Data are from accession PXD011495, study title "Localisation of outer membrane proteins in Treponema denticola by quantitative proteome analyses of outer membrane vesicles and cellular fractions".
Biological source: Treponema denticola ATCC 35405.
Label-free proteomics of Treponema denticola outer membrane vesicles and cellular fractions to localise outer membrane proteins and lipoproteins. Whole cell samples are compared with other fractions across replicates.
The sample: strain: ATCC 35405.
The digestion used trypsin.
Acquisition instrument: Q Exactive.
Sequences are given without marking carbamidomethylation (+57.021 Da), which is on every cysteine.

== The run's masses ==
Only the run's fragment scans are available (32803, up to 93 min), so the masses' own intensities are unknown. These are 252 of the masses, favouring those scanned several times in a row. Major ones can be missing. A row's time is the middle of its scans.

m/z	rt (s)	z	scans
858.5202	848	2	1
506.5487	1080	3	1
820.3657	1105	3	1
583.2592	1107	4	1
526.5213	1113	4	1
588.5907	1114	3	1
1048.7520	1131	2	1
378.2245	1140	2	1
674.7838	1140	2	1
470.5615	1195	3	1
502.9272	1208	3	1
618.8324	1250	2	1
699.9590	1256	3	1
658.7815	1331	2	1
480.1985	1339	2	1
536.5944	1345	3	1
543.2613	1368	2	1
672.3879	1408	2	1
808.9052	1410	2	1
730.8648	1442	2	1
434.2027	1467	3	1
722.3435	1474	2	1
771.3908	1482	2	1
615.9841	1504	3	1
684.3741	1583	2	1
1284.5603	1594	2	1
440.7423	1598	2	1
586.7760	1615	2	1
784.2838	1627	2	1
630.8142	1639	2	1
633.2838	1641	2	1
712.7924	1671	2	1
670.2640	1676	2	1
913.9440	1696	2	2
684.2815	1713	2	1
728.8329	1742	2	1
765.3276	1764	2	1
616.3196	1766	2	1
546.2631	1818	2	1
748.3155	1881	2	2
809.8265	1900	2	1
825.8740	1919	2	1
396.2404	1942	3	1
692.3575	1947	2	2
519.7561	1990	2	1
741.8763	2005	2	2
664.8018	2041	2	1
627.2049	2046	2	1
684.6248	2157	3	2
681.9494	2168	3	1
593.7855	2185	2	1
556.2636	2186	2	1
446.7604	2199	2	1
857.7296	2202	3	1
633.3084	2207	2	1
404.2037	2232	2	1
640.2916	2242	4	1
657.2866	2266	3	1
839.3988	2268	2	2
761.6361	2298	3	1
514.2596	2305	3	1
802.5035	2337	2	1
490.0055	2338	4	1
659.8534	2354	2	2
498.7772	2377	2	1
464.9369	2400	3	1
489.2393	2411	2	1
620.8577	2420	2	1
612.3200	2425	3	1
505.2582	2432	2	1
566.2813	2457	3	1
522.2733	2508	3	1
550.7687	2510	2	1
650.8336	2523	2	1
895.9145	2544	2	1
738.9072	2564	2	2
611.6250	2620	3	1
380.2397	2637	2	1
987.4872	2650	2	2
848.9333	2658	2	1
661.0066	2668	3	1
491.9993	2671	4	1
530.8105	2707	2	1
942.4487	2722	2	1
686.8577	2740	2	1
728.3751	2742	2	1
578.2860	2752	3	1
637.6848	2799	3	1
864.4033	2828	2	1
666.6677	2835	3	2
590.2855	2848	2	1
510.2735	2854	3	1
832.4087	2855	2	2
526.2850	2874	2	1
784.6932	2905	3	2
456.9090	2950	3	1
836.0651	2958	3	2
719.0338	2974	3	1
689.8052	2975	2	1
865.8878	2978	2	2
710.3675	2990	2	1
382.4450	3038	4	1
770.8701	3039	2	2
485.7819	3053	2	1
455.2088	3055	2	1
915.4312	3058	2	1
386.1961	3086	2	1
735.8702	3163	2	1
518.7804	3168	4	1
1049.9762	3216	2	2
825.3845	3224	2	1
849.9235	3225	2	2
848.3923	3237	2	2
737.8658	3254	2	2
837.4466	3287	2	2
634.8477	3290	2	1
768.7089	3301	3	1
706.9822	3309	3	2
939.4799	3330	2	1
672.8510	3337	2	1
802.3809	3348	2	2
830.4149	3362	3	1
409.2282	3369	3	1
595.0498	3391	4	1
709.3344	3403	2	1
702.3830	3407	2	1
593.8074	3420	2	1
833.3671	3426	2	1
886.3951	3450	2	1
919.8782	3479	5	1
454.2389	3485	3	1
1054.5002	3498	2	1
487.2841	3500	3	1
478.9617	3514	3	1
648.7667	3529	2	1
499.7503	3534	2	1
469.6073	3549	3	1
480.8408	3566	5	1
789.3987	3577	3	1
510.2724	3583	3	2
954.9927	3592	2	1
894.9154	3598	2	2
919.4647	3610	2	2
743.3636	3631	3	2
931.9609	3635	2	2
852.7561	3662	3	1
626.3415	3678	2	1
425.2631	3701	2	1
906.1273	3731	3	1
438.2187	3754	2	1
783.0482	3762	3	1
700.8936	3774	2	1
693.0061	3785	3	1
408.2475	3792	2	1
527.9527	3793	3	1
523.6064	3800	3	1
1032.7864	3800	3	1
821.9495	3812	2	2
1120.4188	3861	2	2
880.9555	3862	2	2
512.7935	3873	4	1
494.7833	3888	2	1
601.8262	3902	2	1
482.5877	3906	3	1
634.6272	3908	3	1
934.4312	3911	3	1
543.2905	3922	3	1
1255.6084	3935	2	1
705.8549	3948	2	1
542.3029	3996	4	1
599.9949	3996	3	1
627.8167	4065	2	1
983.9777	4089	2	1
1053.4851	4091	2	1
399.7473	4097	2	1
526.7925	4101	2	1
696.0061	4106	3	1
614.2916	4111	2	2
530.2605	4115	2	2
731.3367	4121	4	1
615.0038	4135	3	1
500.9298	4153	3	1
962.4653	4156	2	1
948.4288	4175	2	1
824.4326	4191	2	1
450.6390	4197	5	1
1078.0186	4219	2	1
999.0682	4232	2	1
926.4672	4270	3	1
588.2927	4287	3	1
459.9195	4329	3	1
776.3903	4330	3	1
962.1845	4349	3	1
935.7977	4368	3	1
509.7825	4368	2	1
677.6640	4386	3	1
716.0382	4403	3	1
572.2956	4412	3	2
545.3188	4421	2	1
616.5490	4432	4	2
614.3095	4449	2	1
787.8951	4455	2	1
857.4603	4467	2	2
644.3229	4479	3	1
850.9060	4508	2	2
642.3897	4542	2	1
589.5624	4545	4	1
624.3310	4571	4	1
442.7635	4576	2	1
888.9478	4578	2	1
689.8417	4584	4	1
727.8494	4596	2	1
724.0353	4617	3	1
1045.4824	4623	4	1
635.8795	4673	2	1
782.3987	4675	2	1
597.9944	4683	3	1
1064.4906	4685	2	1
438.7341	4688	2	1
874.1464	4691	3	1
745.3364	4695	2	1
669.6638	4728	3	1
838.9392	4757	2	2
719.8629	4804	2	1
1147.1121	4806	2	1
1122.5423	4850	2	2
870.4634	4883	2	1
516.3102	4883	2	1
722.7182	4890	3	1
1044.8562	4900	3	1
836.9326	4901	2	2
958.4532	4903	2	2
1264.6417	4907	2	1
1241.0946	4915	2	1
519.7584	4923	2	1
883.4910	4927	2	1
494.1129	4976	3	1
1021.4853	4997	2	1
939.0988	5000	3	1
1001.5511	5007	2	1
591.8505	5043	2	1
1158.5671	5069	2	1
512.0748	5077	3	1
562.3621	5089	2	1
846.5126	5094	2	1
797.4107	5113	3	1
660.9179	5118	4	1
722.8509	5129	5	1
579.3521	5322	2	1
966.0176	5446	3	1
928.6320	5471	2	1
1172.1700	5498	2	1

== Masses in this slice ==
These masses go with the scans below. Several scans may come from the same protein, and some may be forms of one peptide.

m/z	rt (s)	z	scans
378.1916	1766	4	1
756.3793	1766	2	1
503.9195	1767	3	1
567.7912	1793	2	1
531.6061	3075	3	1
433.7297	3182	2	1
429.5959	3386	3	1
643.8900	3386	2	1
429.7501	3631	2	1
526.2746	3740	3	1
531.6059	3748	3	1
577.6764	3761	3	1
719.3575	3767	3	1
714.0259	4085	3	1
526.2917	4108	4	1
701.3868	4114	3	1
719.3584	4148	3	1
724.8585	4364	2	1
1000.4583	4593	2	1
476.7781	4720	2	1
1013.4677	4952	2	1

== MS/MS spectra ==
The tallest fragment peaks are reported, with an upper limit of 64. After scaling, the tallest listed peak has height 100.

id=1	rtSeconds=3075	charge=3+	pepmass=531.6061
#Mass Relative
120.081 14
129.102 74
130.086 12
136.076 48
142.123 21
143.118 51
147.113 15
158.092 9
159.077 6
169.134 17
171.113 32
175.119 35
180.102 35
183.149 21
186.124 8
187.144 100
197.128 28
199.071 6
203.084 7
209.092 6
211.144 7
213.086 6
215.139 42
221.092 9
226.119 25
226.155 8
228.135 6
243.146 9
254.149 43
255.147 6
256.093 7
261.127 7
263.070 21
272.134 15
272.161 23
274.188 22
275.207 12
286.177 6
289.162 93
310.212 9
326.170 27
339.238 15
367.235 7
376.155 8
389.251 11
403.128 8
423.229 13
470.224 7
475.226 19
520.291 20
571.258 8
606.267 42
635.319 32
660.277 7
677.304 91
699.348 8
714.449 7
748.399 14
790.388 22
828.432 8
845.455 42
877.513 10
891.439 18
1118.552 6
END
What each peak is: y1 +K 147.11; y2 +K 275.21; y3 +N 389.25; y4 +M 520.29; y5 +D 635.32; y6 +L 748.40; y7 +P 845.46; y7++ 423.23; y10 +DGT 1118.55; b2 +IT 215.14; y1-H2O 129.10; y1-NH3 130.09; y7-NH3 828.43; b2-H2O 197.13; b3-H2O 310.21; a2 187.14; int PLD 326.17; int LM(ox)D 376.16; int PLDMN 571.26; int PLDMNK 699.35
Peptide: ITLM(ox)DGTPLDMNKK - 99%
Protein: 5'-nucleotidase family protein (TDE_2257, Q73KG1)
Apparently also in the isolation window: GLTLAMADNR, charge 2, m/z 531.27; its peaks: b2 171.11; y1 175.12; b3 272.16; y2 289.16; y4 475.23; y5 606.27; y6 677.30; y7 790.39; y8 891.44

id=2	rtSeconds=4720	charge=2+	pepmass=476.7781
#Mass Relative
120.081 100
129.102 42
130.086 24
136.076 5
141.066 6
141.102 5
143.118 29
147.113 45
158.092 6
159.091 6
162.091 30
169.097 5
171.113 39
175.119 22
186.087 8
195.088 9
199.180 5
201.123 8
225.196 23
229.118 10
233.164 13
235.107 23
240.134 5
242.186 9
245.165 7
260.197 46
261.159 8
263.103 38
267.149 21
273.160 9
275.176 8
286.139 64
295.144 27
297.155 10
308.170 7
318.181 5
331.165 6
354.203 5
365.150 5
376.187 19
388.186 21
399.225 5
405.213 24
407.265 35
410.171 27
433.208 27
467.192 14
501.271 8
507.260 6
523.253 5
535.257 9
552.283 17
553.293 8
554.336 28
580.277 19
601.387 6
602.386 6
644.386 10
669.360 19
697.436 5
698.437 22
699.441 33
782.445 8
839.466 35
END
What each peak is: y1 +K 147.11; y2 +L 260.20; y3 +F 407.27; y4 +F 554.34; y5 +D 669.36; y6 +L 782.45; y7 +G 839.47; b2 +IG 171.11; b4 +LD 399.23; y1-H2O 129.10; y1-NH3 130.09; y2-H2O 242.19; a2 143.12; int GLD 286.14; int LDF 376.19; int DFF 410.17; int GLDF 433.21; int LDFF 523.25; imm F 120.08
Peptide: IGLDFFLK - 99%
Protein: DNA 3'-5' helicase (TDE_0085, Q73RK3)

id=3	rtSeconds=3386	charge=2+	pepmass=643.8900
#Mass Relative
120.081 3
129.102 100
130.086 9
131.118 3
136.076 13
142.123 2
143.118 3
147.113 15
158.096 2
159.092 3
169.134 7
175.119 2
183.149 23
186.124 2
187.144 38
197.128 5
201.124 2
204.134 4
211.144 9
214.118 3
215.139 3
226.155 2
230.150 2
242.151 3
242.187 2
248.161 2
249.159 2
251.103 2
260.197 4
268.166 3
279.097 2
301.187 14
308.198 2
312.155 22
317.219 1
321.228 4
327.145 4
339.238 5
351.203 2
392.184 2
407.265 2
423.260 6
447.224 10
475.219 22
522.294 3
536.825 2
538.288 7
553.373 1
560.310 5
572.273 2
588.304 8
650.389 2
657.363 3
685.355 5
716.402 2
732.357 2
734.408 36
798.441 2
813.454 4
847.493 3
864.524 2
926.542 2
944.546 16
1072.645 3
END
What each peak is: y1 +K 147.11; y2 +I 260.20; y3 +Y 423.26; y4 +D 538.29; y6 +PV 734.41; y7 +I 847.49; y8 +P 944.55; y9 +K 1072.65; y9++ 536.83; b2 +TI 215.14; b5 +KPI 553.37; b8 +PVD 864.52; y1-H2O 129.10; y1-NH3 130.09; y2-H2O 242.19; y6-H2O 716.40; y8-H2O 926.54; b2-H2O 197.13; a2 187.14; int PIP 308.20; int PVD 312.16; int IKP 339.24; int DYI 392.18; int PIPV 407.27; int PVDY 475.22; int PIPVD 522.29; int PVDYI 588.30; int PIPVDY 685.36; imm Y 136.08
Peptide: TIKPIPVDYIK - 99%
Protein: 5'-nucleotidase family protein (TDE_2257, Q73KG1)

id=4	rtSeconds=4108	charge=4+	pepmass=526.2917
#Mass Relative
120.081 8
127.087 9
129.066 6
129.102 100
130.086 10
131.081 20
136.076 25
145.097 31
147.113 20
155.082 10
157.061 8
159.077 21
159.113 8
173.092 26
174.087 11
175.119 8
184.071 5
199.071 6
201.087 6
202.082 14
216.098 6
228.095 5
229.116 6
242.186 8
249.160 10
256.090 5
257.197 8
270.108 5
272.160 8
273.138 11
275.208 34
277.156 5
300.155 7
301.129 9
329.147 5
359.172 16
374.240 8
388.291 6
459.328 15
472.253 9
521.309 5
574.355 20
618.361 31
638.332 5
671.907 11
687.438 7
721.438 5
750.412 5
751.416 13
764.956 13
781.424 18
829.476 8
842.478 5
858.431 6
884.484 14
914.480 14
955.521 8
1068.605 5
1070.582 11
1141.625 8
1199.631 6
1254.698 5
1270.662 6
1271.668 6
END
What each peak is: y1 +K 147.11; y2 +K 275.21; y3 +I 388.29; y4 +A 459.33; y5 +D 574.36; y6 +I 687.44; y12++ 671.91; y13++ +V 721.44; y14++ +S 764.96; y15++ +E 829.48; b2 +AT 173.09; b18++ 914.48; y1-H2O 129.10; y1-NH3 130.09; y2-H2O 257.20; b2-H2O 155.08; b3-NH3 270.11; a2 145.10; int DAL 300.16; int SIRD 472.25
Peptide: ATNSAESVSIRDALIDAIKK - 99%
Protein: 5'-nucleotidase family protein (TDE_2257, Q73KG1)
Apparently also in the isolation window: TGIYPFNLK, charge 2, m/z 526.79; its peaks: b2 159.08; b3 272.16; y3 374.24; y4 521.31; y5 618.36; y6 781.42

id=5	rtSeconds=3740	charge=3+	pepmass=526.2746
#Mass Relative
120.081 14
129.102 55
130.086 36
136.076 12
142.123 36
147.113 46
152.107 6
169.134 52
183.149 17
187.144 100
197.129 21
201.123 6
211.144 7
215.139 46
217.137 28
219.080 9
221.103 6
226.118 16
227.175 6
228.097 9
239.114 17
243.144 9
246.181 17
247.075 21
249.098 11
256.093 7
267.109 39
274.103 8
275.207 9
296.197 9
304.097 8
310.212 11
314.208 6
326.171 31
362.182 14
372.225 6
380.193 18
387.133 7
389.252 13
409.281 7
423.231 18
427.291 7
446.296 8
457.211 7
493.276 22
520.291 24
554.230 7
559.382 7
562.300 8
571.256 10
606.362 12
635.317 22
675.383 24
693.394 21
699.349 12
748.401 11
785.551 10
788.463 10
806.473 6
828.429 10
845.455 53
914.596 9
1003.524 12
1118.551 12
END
Against scan 1, this peptide measures about 15.99 Da lighter. The peaks in common include scan 1's y2, y3, y4, y5, y6, y7, y7++ and y10.
What each peak is: y1 +K 147.11; y2 +K 275.21; y3 +N 389.25; y4 +M 520.29; y5 +D 635.32; y6 +L 748.40; y7 +P 845.46; y7++ 423.23; y9 +GT 1003.52; y10 +D 1118.55; b2 +IT 215.14; y1-H2O 129.10; y1-NH3 130.09; y3-NH3 372.23; y7-NH3 828.43; b2-H2O 197.13; b3-H2O 310.21; a2 187.14; int DGT-H2O 256.09; int DGT 274.10; int MDG 304.10; int PLD 326.17; int PLDM 457.21; int PLDMN 571.26; int PLDMNK 699.35
Peptide: ITLMDGTPLDMNKK - 99%
Protein: 5'-nucleotidase family protein (TDE_2257, Q73KG1)

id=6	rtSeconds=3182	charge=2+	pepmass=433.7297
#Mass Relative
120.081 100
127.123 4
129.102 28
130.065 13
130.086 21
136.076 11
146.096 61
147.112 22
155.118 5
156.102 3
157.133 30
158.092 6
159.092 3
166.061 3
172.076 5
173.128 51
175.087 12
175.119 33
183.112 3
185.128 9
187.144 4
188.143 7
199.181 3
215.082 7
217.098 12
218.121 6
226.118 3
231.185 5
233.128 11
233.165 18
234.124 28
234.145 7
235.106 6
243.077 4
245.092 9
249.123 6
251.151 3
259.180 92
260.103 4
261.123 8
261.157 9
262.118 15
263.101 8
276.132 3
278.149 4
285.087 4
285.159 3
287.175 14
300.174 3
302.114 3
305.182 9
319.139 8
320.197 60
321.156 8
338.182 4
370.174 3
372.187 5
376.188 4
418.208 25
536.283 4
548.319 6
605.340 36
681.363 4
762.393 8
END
What each peak is: y1 +R 175.12; y2 +Y 338.18; y4 +IP 548.32; y5 +G 605.34; b2 +NF 262.12; b3 +G 319.14; y1-NH3 158.09; y2-NH3 321.16; y3-NH3 418.21; b2-NH3 245.09; b3-NH3 302.11; a2 234.12; imm F 120.08; imm Y 136.08
Peptide: NFGIPYR - 95%
Protein: DNA 3'-5' helicase (TDE_0085, Q73RK3)

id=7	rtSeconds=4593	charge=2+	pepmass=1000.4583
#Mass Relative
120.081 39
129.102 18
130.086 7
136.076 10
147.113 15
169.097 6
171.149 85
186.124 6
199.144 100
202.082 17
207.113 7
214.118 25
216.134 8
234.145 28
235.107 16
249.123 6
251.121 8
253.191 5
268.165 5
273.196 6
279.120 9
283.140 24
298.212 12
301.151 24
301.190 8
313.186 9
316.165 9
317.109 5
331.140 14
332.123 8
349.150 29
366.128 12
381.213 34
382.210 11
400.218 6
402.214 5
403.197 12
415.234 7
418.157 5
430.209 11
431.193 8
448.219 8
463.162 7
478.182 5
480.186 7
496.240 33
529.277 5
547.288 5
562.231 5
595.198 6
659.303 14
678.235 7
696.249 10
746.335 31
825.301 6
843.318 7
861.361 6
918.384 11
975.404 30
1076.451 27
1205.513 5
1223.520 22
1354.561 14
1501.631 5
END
What each peak is: y1 +K 147.11; y2 +S 234.15; y3 +F 381.21; y4 +D 496.24; y5 +Y 659.30; y6 +S 746.34; y7 +D 861.36; y8 +G 918.38; y9 +G 975.40; y10 +T 1076.45; y11 +F 1223.52; y12 +M 1354.56; y13 +F 1501.63; b2 +VV 199.14; b3 +V 298.21; y1-H2O 129.10; y1-NH3 130.09; y2-H2O 216.13; y11-H2O 1205.51; a2 171.15; int VN-CO 186.12; int NS 202.08; int SF-CO 207.11; int VN 214.12; int SF 235.11; int FT 249.12; int VNS-H2O 283.14; int VNS 301.15; int VVN 313.19; int GGDS 317.11; int NSF-H2O 331.14; int NSF 349.15; int DSY 366.13; int VVNS 400.22; int VNSF 448.22; imm F 120.08; imm Y 136.08
Peptide: VVVNSFMFTGGDSYDFSK - 99%
Protein: 5'-nucleotidase family protein (TDE_2257, Q73KG1)

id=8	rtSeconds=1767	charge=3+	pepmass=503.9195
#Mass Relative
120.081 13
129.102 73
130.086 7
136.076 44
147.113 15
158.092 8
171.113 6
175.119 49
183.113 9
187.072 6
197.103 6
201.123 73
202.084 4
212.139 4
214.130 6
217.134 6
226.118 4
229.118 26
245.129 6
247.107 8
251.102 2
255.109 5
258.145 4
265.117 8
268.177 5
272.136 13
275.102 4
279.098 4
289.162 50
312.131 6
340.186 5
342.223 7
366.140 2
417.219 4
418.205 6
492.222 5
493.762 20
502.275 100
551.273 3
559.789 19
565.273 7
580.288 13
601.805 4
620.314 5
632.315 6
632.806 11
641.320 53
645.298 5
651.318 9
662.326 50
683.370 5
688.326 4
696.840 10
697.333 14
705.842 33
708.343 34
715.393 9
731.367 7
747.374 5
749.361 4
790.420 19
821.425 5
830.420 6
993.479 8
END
What each peak is: y1 +R 175.12; y2 +N 289.16; y3 +E 418.21; y4 +F 565.27; y5 +P 662.33; y6 +K 790.42; y8++ +GR 502.28; y9++ +D 559.79; y10++ +Y 641.32; y11++ +E 705.84; b2 +VE 229.12; y1-NH3 158.09; y2-NH3 272.14; y5-NH3 645.30; y8-NH3++ 493.76; y9-NH3++ 551.27; y10-H2O++ 632.32; y10-NH3++ 632.81; y11-H2O++ 696.84; y11-NH3++ 697.33; b7-H2O 830.42; a2 201.12; int GR 214.13; int PF-CO 217.13; int PF 245.13; int YD-CO 251.10; int YD 279.10; int GRK 342.22; int YDGR 492.22; imm F 120.08; imm Y 136.08
Peptide: VEYDGRKPFENR - 99%
Protein: 5'-nucleotidase family protein (TDE_2257, Q73KG1)
Apparently also in the isolation window: ADLGAYQNR, charge 2, m/z 504.25; its peaks: b2 187.07; y3 417.22; y4 580.29; y5 651.32; y6 708.34; y7 821.43

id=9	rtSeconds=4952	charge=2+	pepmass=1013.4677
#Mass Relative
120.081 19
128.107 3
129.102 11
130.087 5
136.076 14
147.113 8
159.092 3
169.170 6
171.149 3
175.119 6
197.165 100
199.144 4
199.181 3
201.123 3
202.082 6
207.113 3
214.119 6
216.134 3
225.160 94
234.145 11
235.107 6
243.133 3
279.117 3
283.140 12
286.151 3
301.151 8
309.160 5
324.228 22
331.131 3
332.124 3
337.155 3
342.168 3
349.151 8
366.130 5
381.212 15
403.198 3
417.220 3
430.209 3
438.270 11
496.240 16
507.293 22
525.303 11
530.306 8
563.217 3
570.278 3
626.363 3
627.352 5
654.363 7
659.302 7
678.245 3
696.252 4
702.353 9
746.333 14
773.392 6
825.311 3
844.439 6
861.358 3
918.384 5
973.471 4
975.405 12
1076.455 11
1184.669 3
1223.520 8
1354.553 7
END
Compared with scan 7, this peptide measures about 26.02 Da heavier. Recurring here: scan 7's y5, y6, y7, y8, y9, y10, y11 and y12. Shifted by that mass: scan 7's b2 to 225.16, b3 to 324.23.
What each peak is: y1 +K 147.11; y2 +S 234.15; y3 +F 381.21; y4 +D 496.24; y5 +Y 659.30; y6 +S 746.33; y7 +D 861.36; y8 +G 918.38; y9 +G 975.41; y10 +T 1076.46; y11 +F 1223.52; y12 +M 1354.55; b2 +(+26)-VV 225.16; b3 +V 324.23; b4 +N 438.27; b5 +S 525.30; y1-H2O 129.10; y1-NH3 130.09; y2-H2O 216.13; b5-H2O 507.29; b6-H2O 654.36; a2 197.17; int VV-CO 171.15; int VV 199.14; int NS 202.08; int SF-CO 207.11; int VN 214.12; int SF 235.11; int FM 279.12; int VNS-H2O 283.14; int VNS 301.15; int NSF 349.15; int DSY 366.13; imm F 120.08; imm Y 136.08
Peptide: (+26)-VVVNSFMFTGGDSYDFSK - 85%
Protein: 5'-nucleotidase family protein (TDE_2257, Q73KG1)

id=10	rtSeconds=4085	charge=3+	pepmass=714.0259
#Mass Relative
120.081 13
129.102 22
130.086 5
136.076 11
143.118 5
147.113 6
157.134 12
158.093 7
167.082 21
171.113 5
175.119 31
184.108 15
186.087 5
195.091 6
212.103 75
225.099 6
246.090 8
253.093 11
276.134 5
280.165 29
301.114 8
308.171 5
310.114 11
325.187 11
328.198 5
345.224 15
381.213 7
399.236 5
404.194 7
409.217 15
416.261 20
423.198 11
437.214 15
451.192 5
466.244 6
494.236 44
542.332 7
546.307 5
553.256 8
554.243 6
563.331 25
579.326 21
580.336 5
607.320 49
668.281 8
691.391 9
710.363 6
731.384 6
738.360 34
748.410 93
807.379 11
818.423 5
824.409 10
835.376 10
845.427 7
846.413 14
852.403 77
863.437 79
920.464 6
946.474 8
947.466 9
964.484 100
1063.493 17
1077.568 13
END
What each peak is: y1 +R 175.12; y3 +GL 345.22; y4 +A 416.26; y5 +F 563.33; y6 +Q 691.39; y7 +G 748.41; y8 +D 863.44; y9 +T 964.48; y10 +I 1077.57; b4 437.21; b5 +G 494.24; b6 +I 607.32; b7 +M 738.36; b8 +N 852.40; b10 +PN 1063.49; y1-NH3 158.09; y3-NH3 328.20; y4-NH3 399.24; y5-NH3 546.31; y7-NH3 731.38; y8-H2O 845.43; y8-NH3 846.41; y9-H2O 946.47; y9-NH3 947.47; b8-NH3 835.38; a2 157.13; a4 409.22; a5 466.24; a6 579.33; a7 710.36; a8 824.41; int GI-CO 143.12; int GI 171.11; int NP-CO 184.11; int GQ 186.09; int NP 212.10; int DH-CO 225.10; int MN 246.09; int DH 253.09; int QF 276.13; int DGQ 301.11; int HGI 308.17; int DHG 310.11; int PNI 325.19; int GQFA 404.19; int IDHG 423.20; imm F 120.08
Peptide: AIDHGIMNPNITDGQFAGLR - 99%
Protein: 5'-nucleotidase family protein (TDE_2257, Q73KG1)

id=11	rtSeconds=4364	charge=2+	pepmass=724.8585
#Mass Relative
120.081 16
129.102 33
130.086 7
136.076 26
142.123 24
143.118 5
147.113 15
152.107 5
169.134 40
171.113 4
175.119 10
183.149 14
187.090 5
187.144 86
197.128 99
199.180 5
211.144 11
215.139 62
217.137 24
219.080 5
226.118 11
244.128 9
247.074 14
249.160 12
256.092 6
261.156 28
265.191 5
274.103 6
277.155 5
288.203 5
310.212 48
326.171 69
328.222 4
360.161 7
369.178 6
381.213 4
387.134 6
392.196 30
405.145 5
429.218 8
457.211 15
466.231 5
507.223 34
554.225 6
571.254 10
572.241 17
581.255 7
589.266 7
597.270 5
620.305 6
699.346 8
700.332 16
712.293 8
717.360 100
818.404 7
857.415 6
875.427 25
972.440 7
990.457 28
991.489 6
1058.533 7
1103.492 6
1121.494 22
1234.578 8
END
Relative to scan 5, the neutral mass is about 128.10 Da lighter. Recurring here: scan 5's b2 and y1. Moved by the same mass: that scan's y3 to 261.16 (y2 here), y4 to 392.20 (y3 here), y5 to 507.22 (y4 here), y6 to 620.31 (y5 here), y7 to 717.36 (y6 here).
What each peak is: y1 +K 147.11; y2 +N 261.16; y3 +M 392.20; y4 +D 507.22; y5 +L 620.31; y6 +P 717.36; y7 +T 818.40; y8 +G 875.43; y9 +D 990.46; y10 +M 1121.49; y11 +L 1234.58; b2 +IT 215.14; b3 +L 328.22; y1-H2O 129.10; y1-NH3 130.09; y2-NH3 244.13; y6-H2O 699.35; y6-NH3 700.33; y8-H2O 857.42; y9-H2O 972.44; y10-H2O 1103.49; b2-H2O 197.13; b3-H2O 310.21; a2 187.14; int PL-CO 183.15; int PL 211.14; int MD-CO 219.08; int MD 247.07; int DGT-H2O 256.09; int DGT 274.10; int PLD 326.17; int LMD 360.16; int MDGT 405.15; int PLDM 457.21; int PLDMN 571.25
Peptide: ITLMDGTPLDMNK - 99%
Protein: 5'-nucleotidase family protein (TDE_2257, Q73KG1)

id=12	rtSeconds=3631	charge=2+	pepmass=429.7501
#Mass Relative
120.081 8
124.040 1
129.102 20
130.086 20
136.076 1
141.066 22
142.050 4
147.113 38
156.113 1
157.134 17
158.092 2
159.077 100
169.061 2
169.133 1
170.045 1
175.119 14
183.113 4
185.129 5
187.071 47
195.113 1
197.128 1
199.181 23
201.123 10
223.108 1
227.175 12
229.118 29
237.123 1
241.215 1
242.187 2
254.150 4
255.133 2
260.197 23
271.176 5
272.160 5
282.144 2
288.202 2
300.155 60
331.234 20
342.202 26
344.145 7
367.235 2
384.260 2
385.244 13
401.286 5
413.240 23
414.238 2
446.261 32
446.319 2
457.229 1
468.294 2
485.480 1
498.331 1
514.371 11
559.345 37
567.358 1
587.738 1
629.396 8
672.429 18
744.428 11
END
What each peak is: y1 +K 147.11; y2 +I 260.20; y3 +A 331.23; y4 +D 446.26; y5 +I 559.35; y6 +L 672.43; b2 +DA 187.07; b3 +L 300.16; b4 +I 413.24; y1-H2O 129.10; y1-NH3 130.09; y2-H2O 242.19; b2-H2O 169.06; b3-H2O 282.14; a2 159.08; a3 272.16; a4 385.24; int AL-CO 157.13; int AL 185.13; int LI-CO 199.18; int ID-CO 201.12; int LI 227.18; int ID 229.12; int LID 342.20
Peptide: DALIDAIK - 99%
Protein: 5'-nucleotidase family protein (TDE_2257, Q73KG1)

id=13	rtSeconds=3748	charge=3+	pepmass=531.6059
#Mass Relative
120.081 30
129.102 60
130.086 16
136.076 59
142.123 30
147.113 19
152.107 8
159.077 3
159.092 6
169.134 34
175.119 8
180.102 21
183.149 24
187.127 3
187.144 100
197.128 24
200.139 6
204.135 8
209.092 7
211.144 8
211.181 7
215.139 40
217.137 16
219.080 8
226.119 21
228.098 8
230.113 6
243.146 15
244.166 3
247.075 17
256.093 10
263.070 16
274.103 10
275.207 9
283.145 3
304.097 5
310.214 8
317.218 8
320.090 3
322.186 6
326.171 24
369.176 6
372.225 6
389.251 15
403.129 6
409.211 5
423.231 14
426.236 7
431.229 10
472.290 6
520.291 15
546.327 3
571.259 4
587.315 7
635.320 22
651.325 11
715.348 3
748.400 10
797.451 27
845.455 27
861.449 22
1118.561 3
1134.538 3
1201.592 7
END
The same precursor as scan 1, but 11 min later. Recurring here: that scan's y2, y3, y4, y5, y6, y7, y7++ and y10.
What each peak is: y1 +K 147.11; y2 +K 275.21; y3 +N 389.25; y4 +M 520.29; y5 +D 635.32; y6 +L 748.40; y7 +P 845.46; y7++ 423.23; y10 +DGT 1118.56; b2 +IT 215.14; y1-H2O 129.10; y1-NH3 130.09; y3-NH3 372.23; y11-CH4SO 1201.59; b2-H2O 197.13; b3-H2O 310.21; a2 187.14; int DGT-H2O 256.09; int DGT 274.10; int M(ox)DG 320.09; int PLD 326.17; int PLDMN 571.26
Peptide: ITLM(ox)DGTPLDMNKK - 99%
Protein: 5'-nucleotidase family protein (TDE_2257, Q73KG1)

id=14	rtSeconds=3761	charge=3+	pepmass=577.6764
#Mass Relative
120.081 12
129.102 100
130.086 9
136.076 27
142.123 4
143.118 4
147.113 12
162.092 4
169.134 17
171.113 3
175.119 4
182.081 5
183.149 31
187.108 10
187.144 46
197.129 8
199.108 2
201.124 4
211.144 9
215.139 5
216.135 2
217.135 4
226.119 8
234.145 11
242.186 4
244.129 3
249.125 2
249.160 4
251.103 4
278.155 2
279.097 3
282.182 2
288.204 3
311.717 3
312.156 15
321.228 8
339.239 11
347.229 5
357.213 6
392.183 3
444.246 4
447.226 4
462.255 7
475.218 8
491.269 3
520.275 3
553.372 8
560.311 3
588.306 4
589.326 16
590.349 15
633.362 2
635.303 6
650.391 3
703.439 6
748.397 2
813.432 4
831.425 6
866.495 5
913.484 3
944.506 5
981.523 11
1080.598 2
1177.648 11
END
What each peak is: y1 +K 147.11; y2 +S 234.15; y3 +I 347.23; y4 +D 462.26; y5 +K 590.35; y6 +I 703.44; y7 +Y 866.50; y8 +D 981.52; y8++ 491.27; y9 +V 1080.60; y10 +P 1177.65; y10++ 589.33; b2 +TI 215.14; b5 +KPI 553.37; y1-H2O 129.10; y1-NH3 130.09; y2-H2O 216.14; y4-H2O 444.25; b2-H2O 197.13; a2 187.14; int PVD 312.16; int IKP 339.24; int IKD 357.21; int DYI 392.18; int PVDY 475.22; int DYIK 520.28; int PVDYI 588.31; imm Y 136.08
Peptide: TIKPIPVDYIKDISK isolated at M+1 - 99%
Protein: 5'-nucleotidase family protein (TDE_2257, Q73KG1)

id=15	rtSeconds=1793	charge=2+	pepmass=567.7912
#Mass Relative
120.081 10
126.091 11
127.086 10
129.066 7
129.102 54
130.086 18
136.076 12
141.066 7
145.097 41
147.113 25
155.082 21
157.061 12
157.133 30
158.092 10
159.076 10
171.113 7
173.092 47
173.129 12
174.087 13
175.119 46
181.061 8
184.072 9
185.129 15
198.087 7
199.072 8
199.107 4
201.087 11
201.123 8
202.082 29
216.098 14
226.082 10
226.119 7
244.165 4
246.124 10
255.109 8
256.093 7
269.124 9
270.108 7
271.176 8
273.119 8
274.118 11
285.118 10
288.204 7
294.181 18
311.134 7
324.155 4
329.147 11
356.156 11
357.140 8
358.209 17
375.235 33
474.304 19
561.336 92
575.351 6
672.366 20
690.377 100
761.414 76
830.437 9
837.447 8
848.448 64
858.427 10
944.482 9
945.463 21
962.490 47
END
What each peak is: y1 +R 175.12; y2 +I 288.20; y3 +S 375.24; y4 +V 474.30; y5 +S 561.34; y6 +E 690.38; y7 +A 761.41; y8 +S 848.45; y9 +N 962.49; b2 +AT 173.09; y1-NH3 158.09; y2-NH3 271.18; y3-NH3 358.21; y6-H2O 672.37; y8-H2O 830.44; y9-H2O 944.48; y9-NH3 945.46; b2-H2O 155.08; b3-H2O 269.12; b3-NH3 270.11; b4-H2O 356.16; b4-NH3 357.14; a2 145.10; int SA-H2O 141.07; int SA 159.08; int SI-CO 173.13; int NS-CO 174.09; int NS-H2O 184.07; int TN-H2O 198.09; int AE 201.09; int SI 201.12; int NS 202.08; int TN 216.10; int NSA-H2O 255.11; int NSA 273.12
Peptide: ATNSAESVSIR - 99%
Protein: 5'-nucleotidase family protein (TDE_2257, Q73KG1)

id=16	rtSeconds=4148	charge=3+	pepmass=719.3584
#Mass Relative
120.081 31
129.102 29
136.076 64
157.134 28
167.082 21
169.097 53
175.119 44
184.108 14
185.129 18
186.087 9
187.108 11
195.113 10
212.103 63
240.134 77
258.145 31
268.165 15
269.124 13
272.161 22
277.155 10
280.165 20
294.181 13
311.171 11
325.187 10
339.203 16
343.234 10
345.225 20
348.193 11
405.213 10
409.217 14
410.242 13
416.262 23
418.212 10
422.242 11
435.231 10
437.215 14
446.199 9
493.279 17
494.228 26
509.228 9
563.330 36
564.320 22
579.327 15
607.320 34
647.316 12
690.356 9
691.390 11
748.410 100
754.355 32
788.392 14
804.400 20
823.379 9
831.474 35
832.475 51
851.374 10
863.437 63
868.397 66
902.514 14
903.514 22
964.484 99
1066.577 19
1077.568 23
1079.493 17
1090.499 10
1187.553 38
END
Relative to scan 10, this peptide measures about 16.00 Da heavier. The peaks in common include scan 10's y3, y4, y5, y6, y7, y8, y9 and y10. Shifted by that mass: that scan's b7 to 754.36, b8 to 868.40, b10 to 1079.49.
What each peak is: y1 +R 175.12; y3 +GL 345.23; y4 +A 416.26; y5 +F 563.33; y6 +Q 691.39; y7 +G 748.41; y8 +D 863.44; y9 +T 964.48; y10 +I 1077.57; b2 +AI 185.13; b4 +DH 437.22; b6 +GI 607.32; b7 +M(ox) 754.36; b8 +N 868.40; b10 +PN 1079.49; b12++ +IT 647.32; b7-CH4SO 690.36; b8-CH4SO 804.40; b8-NH3 851.37; a2 157.13; a3 272.16; a4 409.22; a6 579.33; int NP-CO 184.11; int GQ 186.09; int NP 212.10; int PNI 325.19; imm F 120.08
Peptide: AIDHGIM(ox)NPNITDGQFAGLR - 99%
Protein: 5'-nucleotidase family protein (TDE_2257, Q73KG1)

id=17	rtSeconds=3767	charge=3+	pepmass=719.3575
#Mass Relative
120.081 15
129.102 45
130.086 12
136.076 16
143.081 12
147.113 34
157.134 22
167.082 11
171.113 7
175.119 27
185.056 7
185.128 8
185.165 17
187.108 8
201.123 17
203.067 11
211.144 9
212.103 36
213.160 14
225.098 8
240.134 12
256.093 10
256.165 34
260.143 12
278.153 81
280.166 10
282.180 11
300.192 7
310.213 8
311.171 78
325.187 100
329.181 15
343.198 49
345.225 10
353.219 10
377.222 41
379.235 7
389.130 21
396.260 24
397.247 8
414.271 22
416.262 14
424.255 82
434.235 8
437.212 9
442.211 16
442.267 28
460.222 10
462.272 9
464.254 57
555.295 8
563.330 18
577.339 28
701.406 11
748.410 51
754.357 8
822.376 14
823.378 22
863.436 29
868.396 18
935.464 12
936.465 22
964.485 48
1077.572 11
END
Same precursor as scan 16, but 6 min earlier. Recurring here: that scan's y1, y3, y4, y5, y7, y8, y9 and y10.
What each peak is: y1 +R 175.12; y3 +GL 345.23; y4 +A 416.26; y5 +F 563.33; y7 +GQ 748.41; y8 +D 863.44; y9 +T 964.49; y10 +I 1077.57; b2 +AI 185.13; b4 +DH 437.21; b7 +GIM(ox) 754.36; b8 +N 868.40; a2 157.13; imm F 120.08
Peptide: AIDHGIM(ox)NPNITDGQFAGLR - 99%
Protein: 5'-nucleotidase family protein (TDE_2257, Q73KG1)

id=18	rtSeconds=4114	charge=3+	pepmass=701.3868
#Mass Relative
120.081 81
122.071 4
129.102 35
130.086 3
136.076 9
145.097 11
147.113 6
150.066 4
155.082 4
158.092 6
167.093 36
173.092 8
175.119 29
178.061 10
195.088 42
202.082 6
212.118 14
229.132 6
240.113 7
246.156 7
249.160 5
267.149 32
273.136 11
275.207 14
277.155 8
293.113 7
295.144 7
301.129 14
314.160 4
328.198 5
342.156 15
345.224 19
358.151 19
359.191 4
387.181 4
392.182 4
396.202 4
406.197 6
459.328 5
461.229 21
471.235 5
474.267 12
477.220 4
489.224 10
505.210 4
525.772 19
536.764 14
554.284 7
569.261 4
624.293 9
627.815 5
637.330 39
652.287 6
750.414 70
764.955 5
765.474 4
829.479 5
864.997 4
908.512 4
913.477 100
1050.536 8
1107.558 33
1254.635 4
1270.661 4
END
Same neutral mass as scan 4, at another charge and at about the same time. The peaks in common include that scan's b2, y1, y2, y4, y14++ and y15++.
What each peak is: y1 +K 147.11; y2 +K 275.21; y4 +AI 459.33; y14++ 764.96; y15++ +E 829.48; y16++ +A 865.00; y17++ +S 908.51; b2 +AT 173.09; y1-H2O 129.10; y1-NH3 130.09; b2-H2O 155.08; a2 145.10
Peptide: ATNSAESVSIRDALIDAIKK - 90%
Protein: 5'-nucleotidase family protein (TDE_2257, Q73KG1)

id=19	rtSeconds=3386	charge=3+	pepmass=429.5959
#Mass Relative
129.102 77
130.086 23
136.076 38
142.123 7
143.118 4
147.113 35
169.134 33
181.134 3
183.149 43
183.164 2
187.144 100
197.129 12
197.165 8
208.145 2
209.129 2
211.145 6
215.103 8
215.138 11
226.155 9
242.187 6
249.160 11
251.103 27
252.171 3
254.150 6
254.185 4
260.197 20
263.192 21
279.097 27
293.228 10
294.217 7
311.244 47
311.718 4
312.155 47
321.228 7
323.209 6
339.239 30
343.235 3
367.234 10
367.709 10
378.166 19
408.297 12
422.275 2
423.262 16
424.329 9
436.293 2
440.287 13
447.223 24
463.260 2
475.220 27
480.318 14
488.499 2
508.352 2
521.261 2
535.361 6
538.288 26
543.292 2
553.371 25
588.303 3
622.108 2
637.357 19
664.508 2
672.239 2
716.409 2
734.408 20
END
The same neutral mass as scan 3, in a different charge state and at about the same time. Shared peaks include scan 3's b2, b5, y1, y2, y3, y4 and y6.
What each peak is: y1 +K 147.11; y2 +I 260.20; y3 +Y 423.26; y4 +D 538.29; y5 +V 637.36; y6 +P 734.41; y6++ 367.71; b2 +TI 215.14; b3 +K 343.24; b4 +P 440.29; b5 +I 553.37; y1-H2O 129.10; y1-NH3 130.09; y2-H2O 242.19; y4-NH3 521.26; b2-H2O 197.13; b4-H2O 422.28; b5-H2O 535.36; a2 187.14; int PVD 312.16; int IKP 339.24; int VDY 378.17; int KPIP 436.29; int PVDY 475.22; int PVDYI 588.30; imm Y 136.08
Peptide: TIKPIPVDYIK - 99%
Protein: 5'-nucleotidase family protein (TDE_2257, Q73KG1)

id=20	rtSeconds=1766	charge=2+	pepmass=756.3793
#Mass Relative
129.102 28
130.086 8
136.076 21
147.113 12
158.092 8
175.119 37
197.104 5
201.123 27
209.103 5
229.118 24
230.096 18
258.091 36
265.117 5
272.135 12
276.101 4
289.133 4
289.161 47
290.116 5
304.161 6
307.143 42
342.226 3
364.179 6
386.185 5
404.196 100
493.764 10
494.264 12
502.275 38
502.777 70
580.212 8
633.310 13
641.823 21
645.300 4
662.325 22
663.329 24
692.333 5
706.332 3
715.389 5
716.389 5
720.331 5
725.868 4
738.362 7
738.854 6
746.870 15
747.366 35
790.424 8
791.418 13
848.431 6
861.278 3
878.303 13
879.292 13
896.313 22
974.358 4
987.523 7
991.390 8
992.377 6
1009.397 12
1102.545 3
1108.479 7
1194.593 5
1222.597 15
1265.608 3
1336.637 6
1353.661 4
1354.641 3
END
What each peak is: y1 +R 175.12; y2 +N 289.16; y5 +PFE 662.33; y6 +K 790.42; y8++ +GR 502.28; b2 +VE 229.12; b6 720.33; b7 +K 848.43; y1-NH3 158.09; y2-NH3 272.14; y5-NH3 645.30; y8-NH3++ 493.76; a2 201.12; a6 692.33; int GRK 342.23; imm Y 136.08; y8-NH3++ isotope 494.26; y8++ isotope 502.78; y5 isotope 663.33
Peptide: VEYDGRKPFENR isolated at M+2 - 99%
Protein: 5'-nucleotidase family protein (TDE_2257, Q73KG1)

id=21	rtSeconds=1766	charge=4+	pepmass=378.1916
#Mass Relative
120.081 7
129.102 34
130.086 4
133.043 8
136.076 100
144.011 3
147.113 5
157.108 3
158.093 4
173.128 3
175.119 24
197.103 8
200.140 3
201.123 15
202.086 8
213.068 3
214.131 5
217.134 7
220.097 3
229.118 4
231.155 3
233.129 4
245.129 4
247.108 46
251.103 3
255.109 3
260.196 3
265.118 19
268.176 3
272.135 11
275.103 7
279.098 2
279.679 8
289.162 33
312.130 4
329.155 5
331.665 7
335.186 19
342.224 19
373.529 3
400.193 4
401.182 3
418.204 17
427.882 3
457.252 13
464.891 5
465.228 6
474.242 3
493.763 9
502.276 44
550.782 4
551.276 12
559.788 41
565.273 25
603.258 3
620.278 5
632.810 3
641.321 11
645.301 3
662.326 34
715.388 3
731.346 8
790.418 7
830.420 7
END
Same neutral mass as scan 8, in a different charge state and at about the same time. The peaks in common include scan 8's y2, y3, y4, y5, y6, y8++, y9++ and y10++.
What each peak is: y1 +R 175.12; y2 +N 289.16; y3 +E 418.20; y4 +F 565.27; y5 +P 662.33; y5++ 331.67; y6 +K 790.42; y8++ +GR 502.28; y8+++ 335.19; y9++ +D 559.79; y9+++ 373.53; y10++ +Y 641.32; y10+++ 427.88; b2 +VE 229.12; y1-H2O 157.11; y1-NH3 158.09; y2-NH3 272.14; y3-H2O 400.19; y3-NH3 401.18; y5-NH3 645.30; y8-NH3++ 493.76; y9-H2O++ 550.78; y9-NH3++ 551.28; y10-NH3++ 632.81; b7-H2O 830.42; a2 201.12; int GR 214.13; int PF-CO 217.13; int PF 245.13; int YD-CO 251.10; int YD 279.10; int DGR 329.16; int GRK 342.22; int DGRK 457.25; imm F 120.08; imm Y 136.08
Peptide: VEYDGRKPFENR - 99%
Protein: 5'-nucleotidase family protein (TDE_2257, Q73KG1)

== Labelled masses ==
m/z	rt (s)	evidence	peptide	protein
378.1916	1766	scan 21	VEYDGRKPFENR	5'-nucleotidase family protein (Q73KG1)
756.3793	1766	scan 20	VEYDGRKPFENR isolated at M+2	5'-nucleotidase family protein (Q73KG1)
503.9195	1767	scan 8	VEYDGRKPFENR	5'-nucleotidase family protein (Q73KG1)
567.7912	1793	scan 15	ATNSAESVSIR	5'-nucleotidase family protein (Q73KG1)
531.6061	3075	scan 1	ITLM(ox)DGTPLDMNKK	5'-nucleotidase family protein (Q73KG1)
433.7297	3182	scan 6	NFGIPYR	DNA 3'-5' helicase (Q73RK3)
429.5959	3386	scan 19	TIKPIPVDYIK	5'-nucleotidase family protein (Q73KG1)
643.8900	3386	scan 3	TIKPIPVDYIK	5'-nucleotidase family protein (Q73KG1)
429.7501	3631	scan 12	DALIDAIK	5'-nucleotidase family protein (Q73KG1)
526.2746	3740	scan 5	ITLMDGTPLDMNKK	5'-nucleotidase family protein (Q73KG1)
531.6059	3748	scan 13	ITLM(ox)DGTPLDMNKK	5'-nucleotidase family protein (Q73KG1)
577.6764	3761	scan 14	TIKPIPVDYIKDISK isolated at M+1	5'-nucleotidase family protein (Q73KG1)
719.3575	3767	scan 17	AIDHGIM(ox)NPNITDGQFAGLR	5'-nucleotidase family protein (Q73KG1)
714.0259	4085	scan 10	AIDHGIMNPNITDGQFAGLR	5'-nucleotidase family protein (Q73KG1)
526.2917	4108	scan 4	ATNSAESVSIRDALIDAIKK	5'-nucleotidase family protein (Q73KG1)
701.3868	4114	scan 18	ATNSAESVSIRDALIDAIKK	5'-nucleotidase family protein (Q73KG1)
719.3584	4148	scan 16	AIDHGIM(ox)NPNITDGQFAGLR	5'-nucleotidase family protein (Q73KG1)
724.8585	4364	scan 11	ITLMDGTPLDMNK	5'-nucleotidase family protein (Q73KG1)
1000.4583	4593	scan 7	VVVNSFMFTGGDSYDFSK	5'-nucleotidase family protein (Q73KG1)
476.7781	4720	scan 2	IGLDFFLK	DNA 3'-5' helicase (Q73RK3)
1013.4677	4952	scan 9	(+26)-VVVNSFMFTGGDSYDFSK	5'-nucleotidase family protein (Q73KG1)

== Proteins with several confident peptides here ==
- Scans 1, 3, 4, 5, 7, 8, 9, 10, 11, 12, 13, 14, 15, 16, 17, 18, 19, 20 and 21: 10 peptides of 5'-nucleotidase family protein (TDE_2257, Q73KG1). These scans cover residues 428-459, 463-476, 479-516 and 519-533 of its 533 residues.
- Scans 2 and 6: 2 peptides of DNA 3'-5' helicase (TDE_0085, Q73RK3). These scans cover residues 137-144 and 564-570 of its 1139 residues.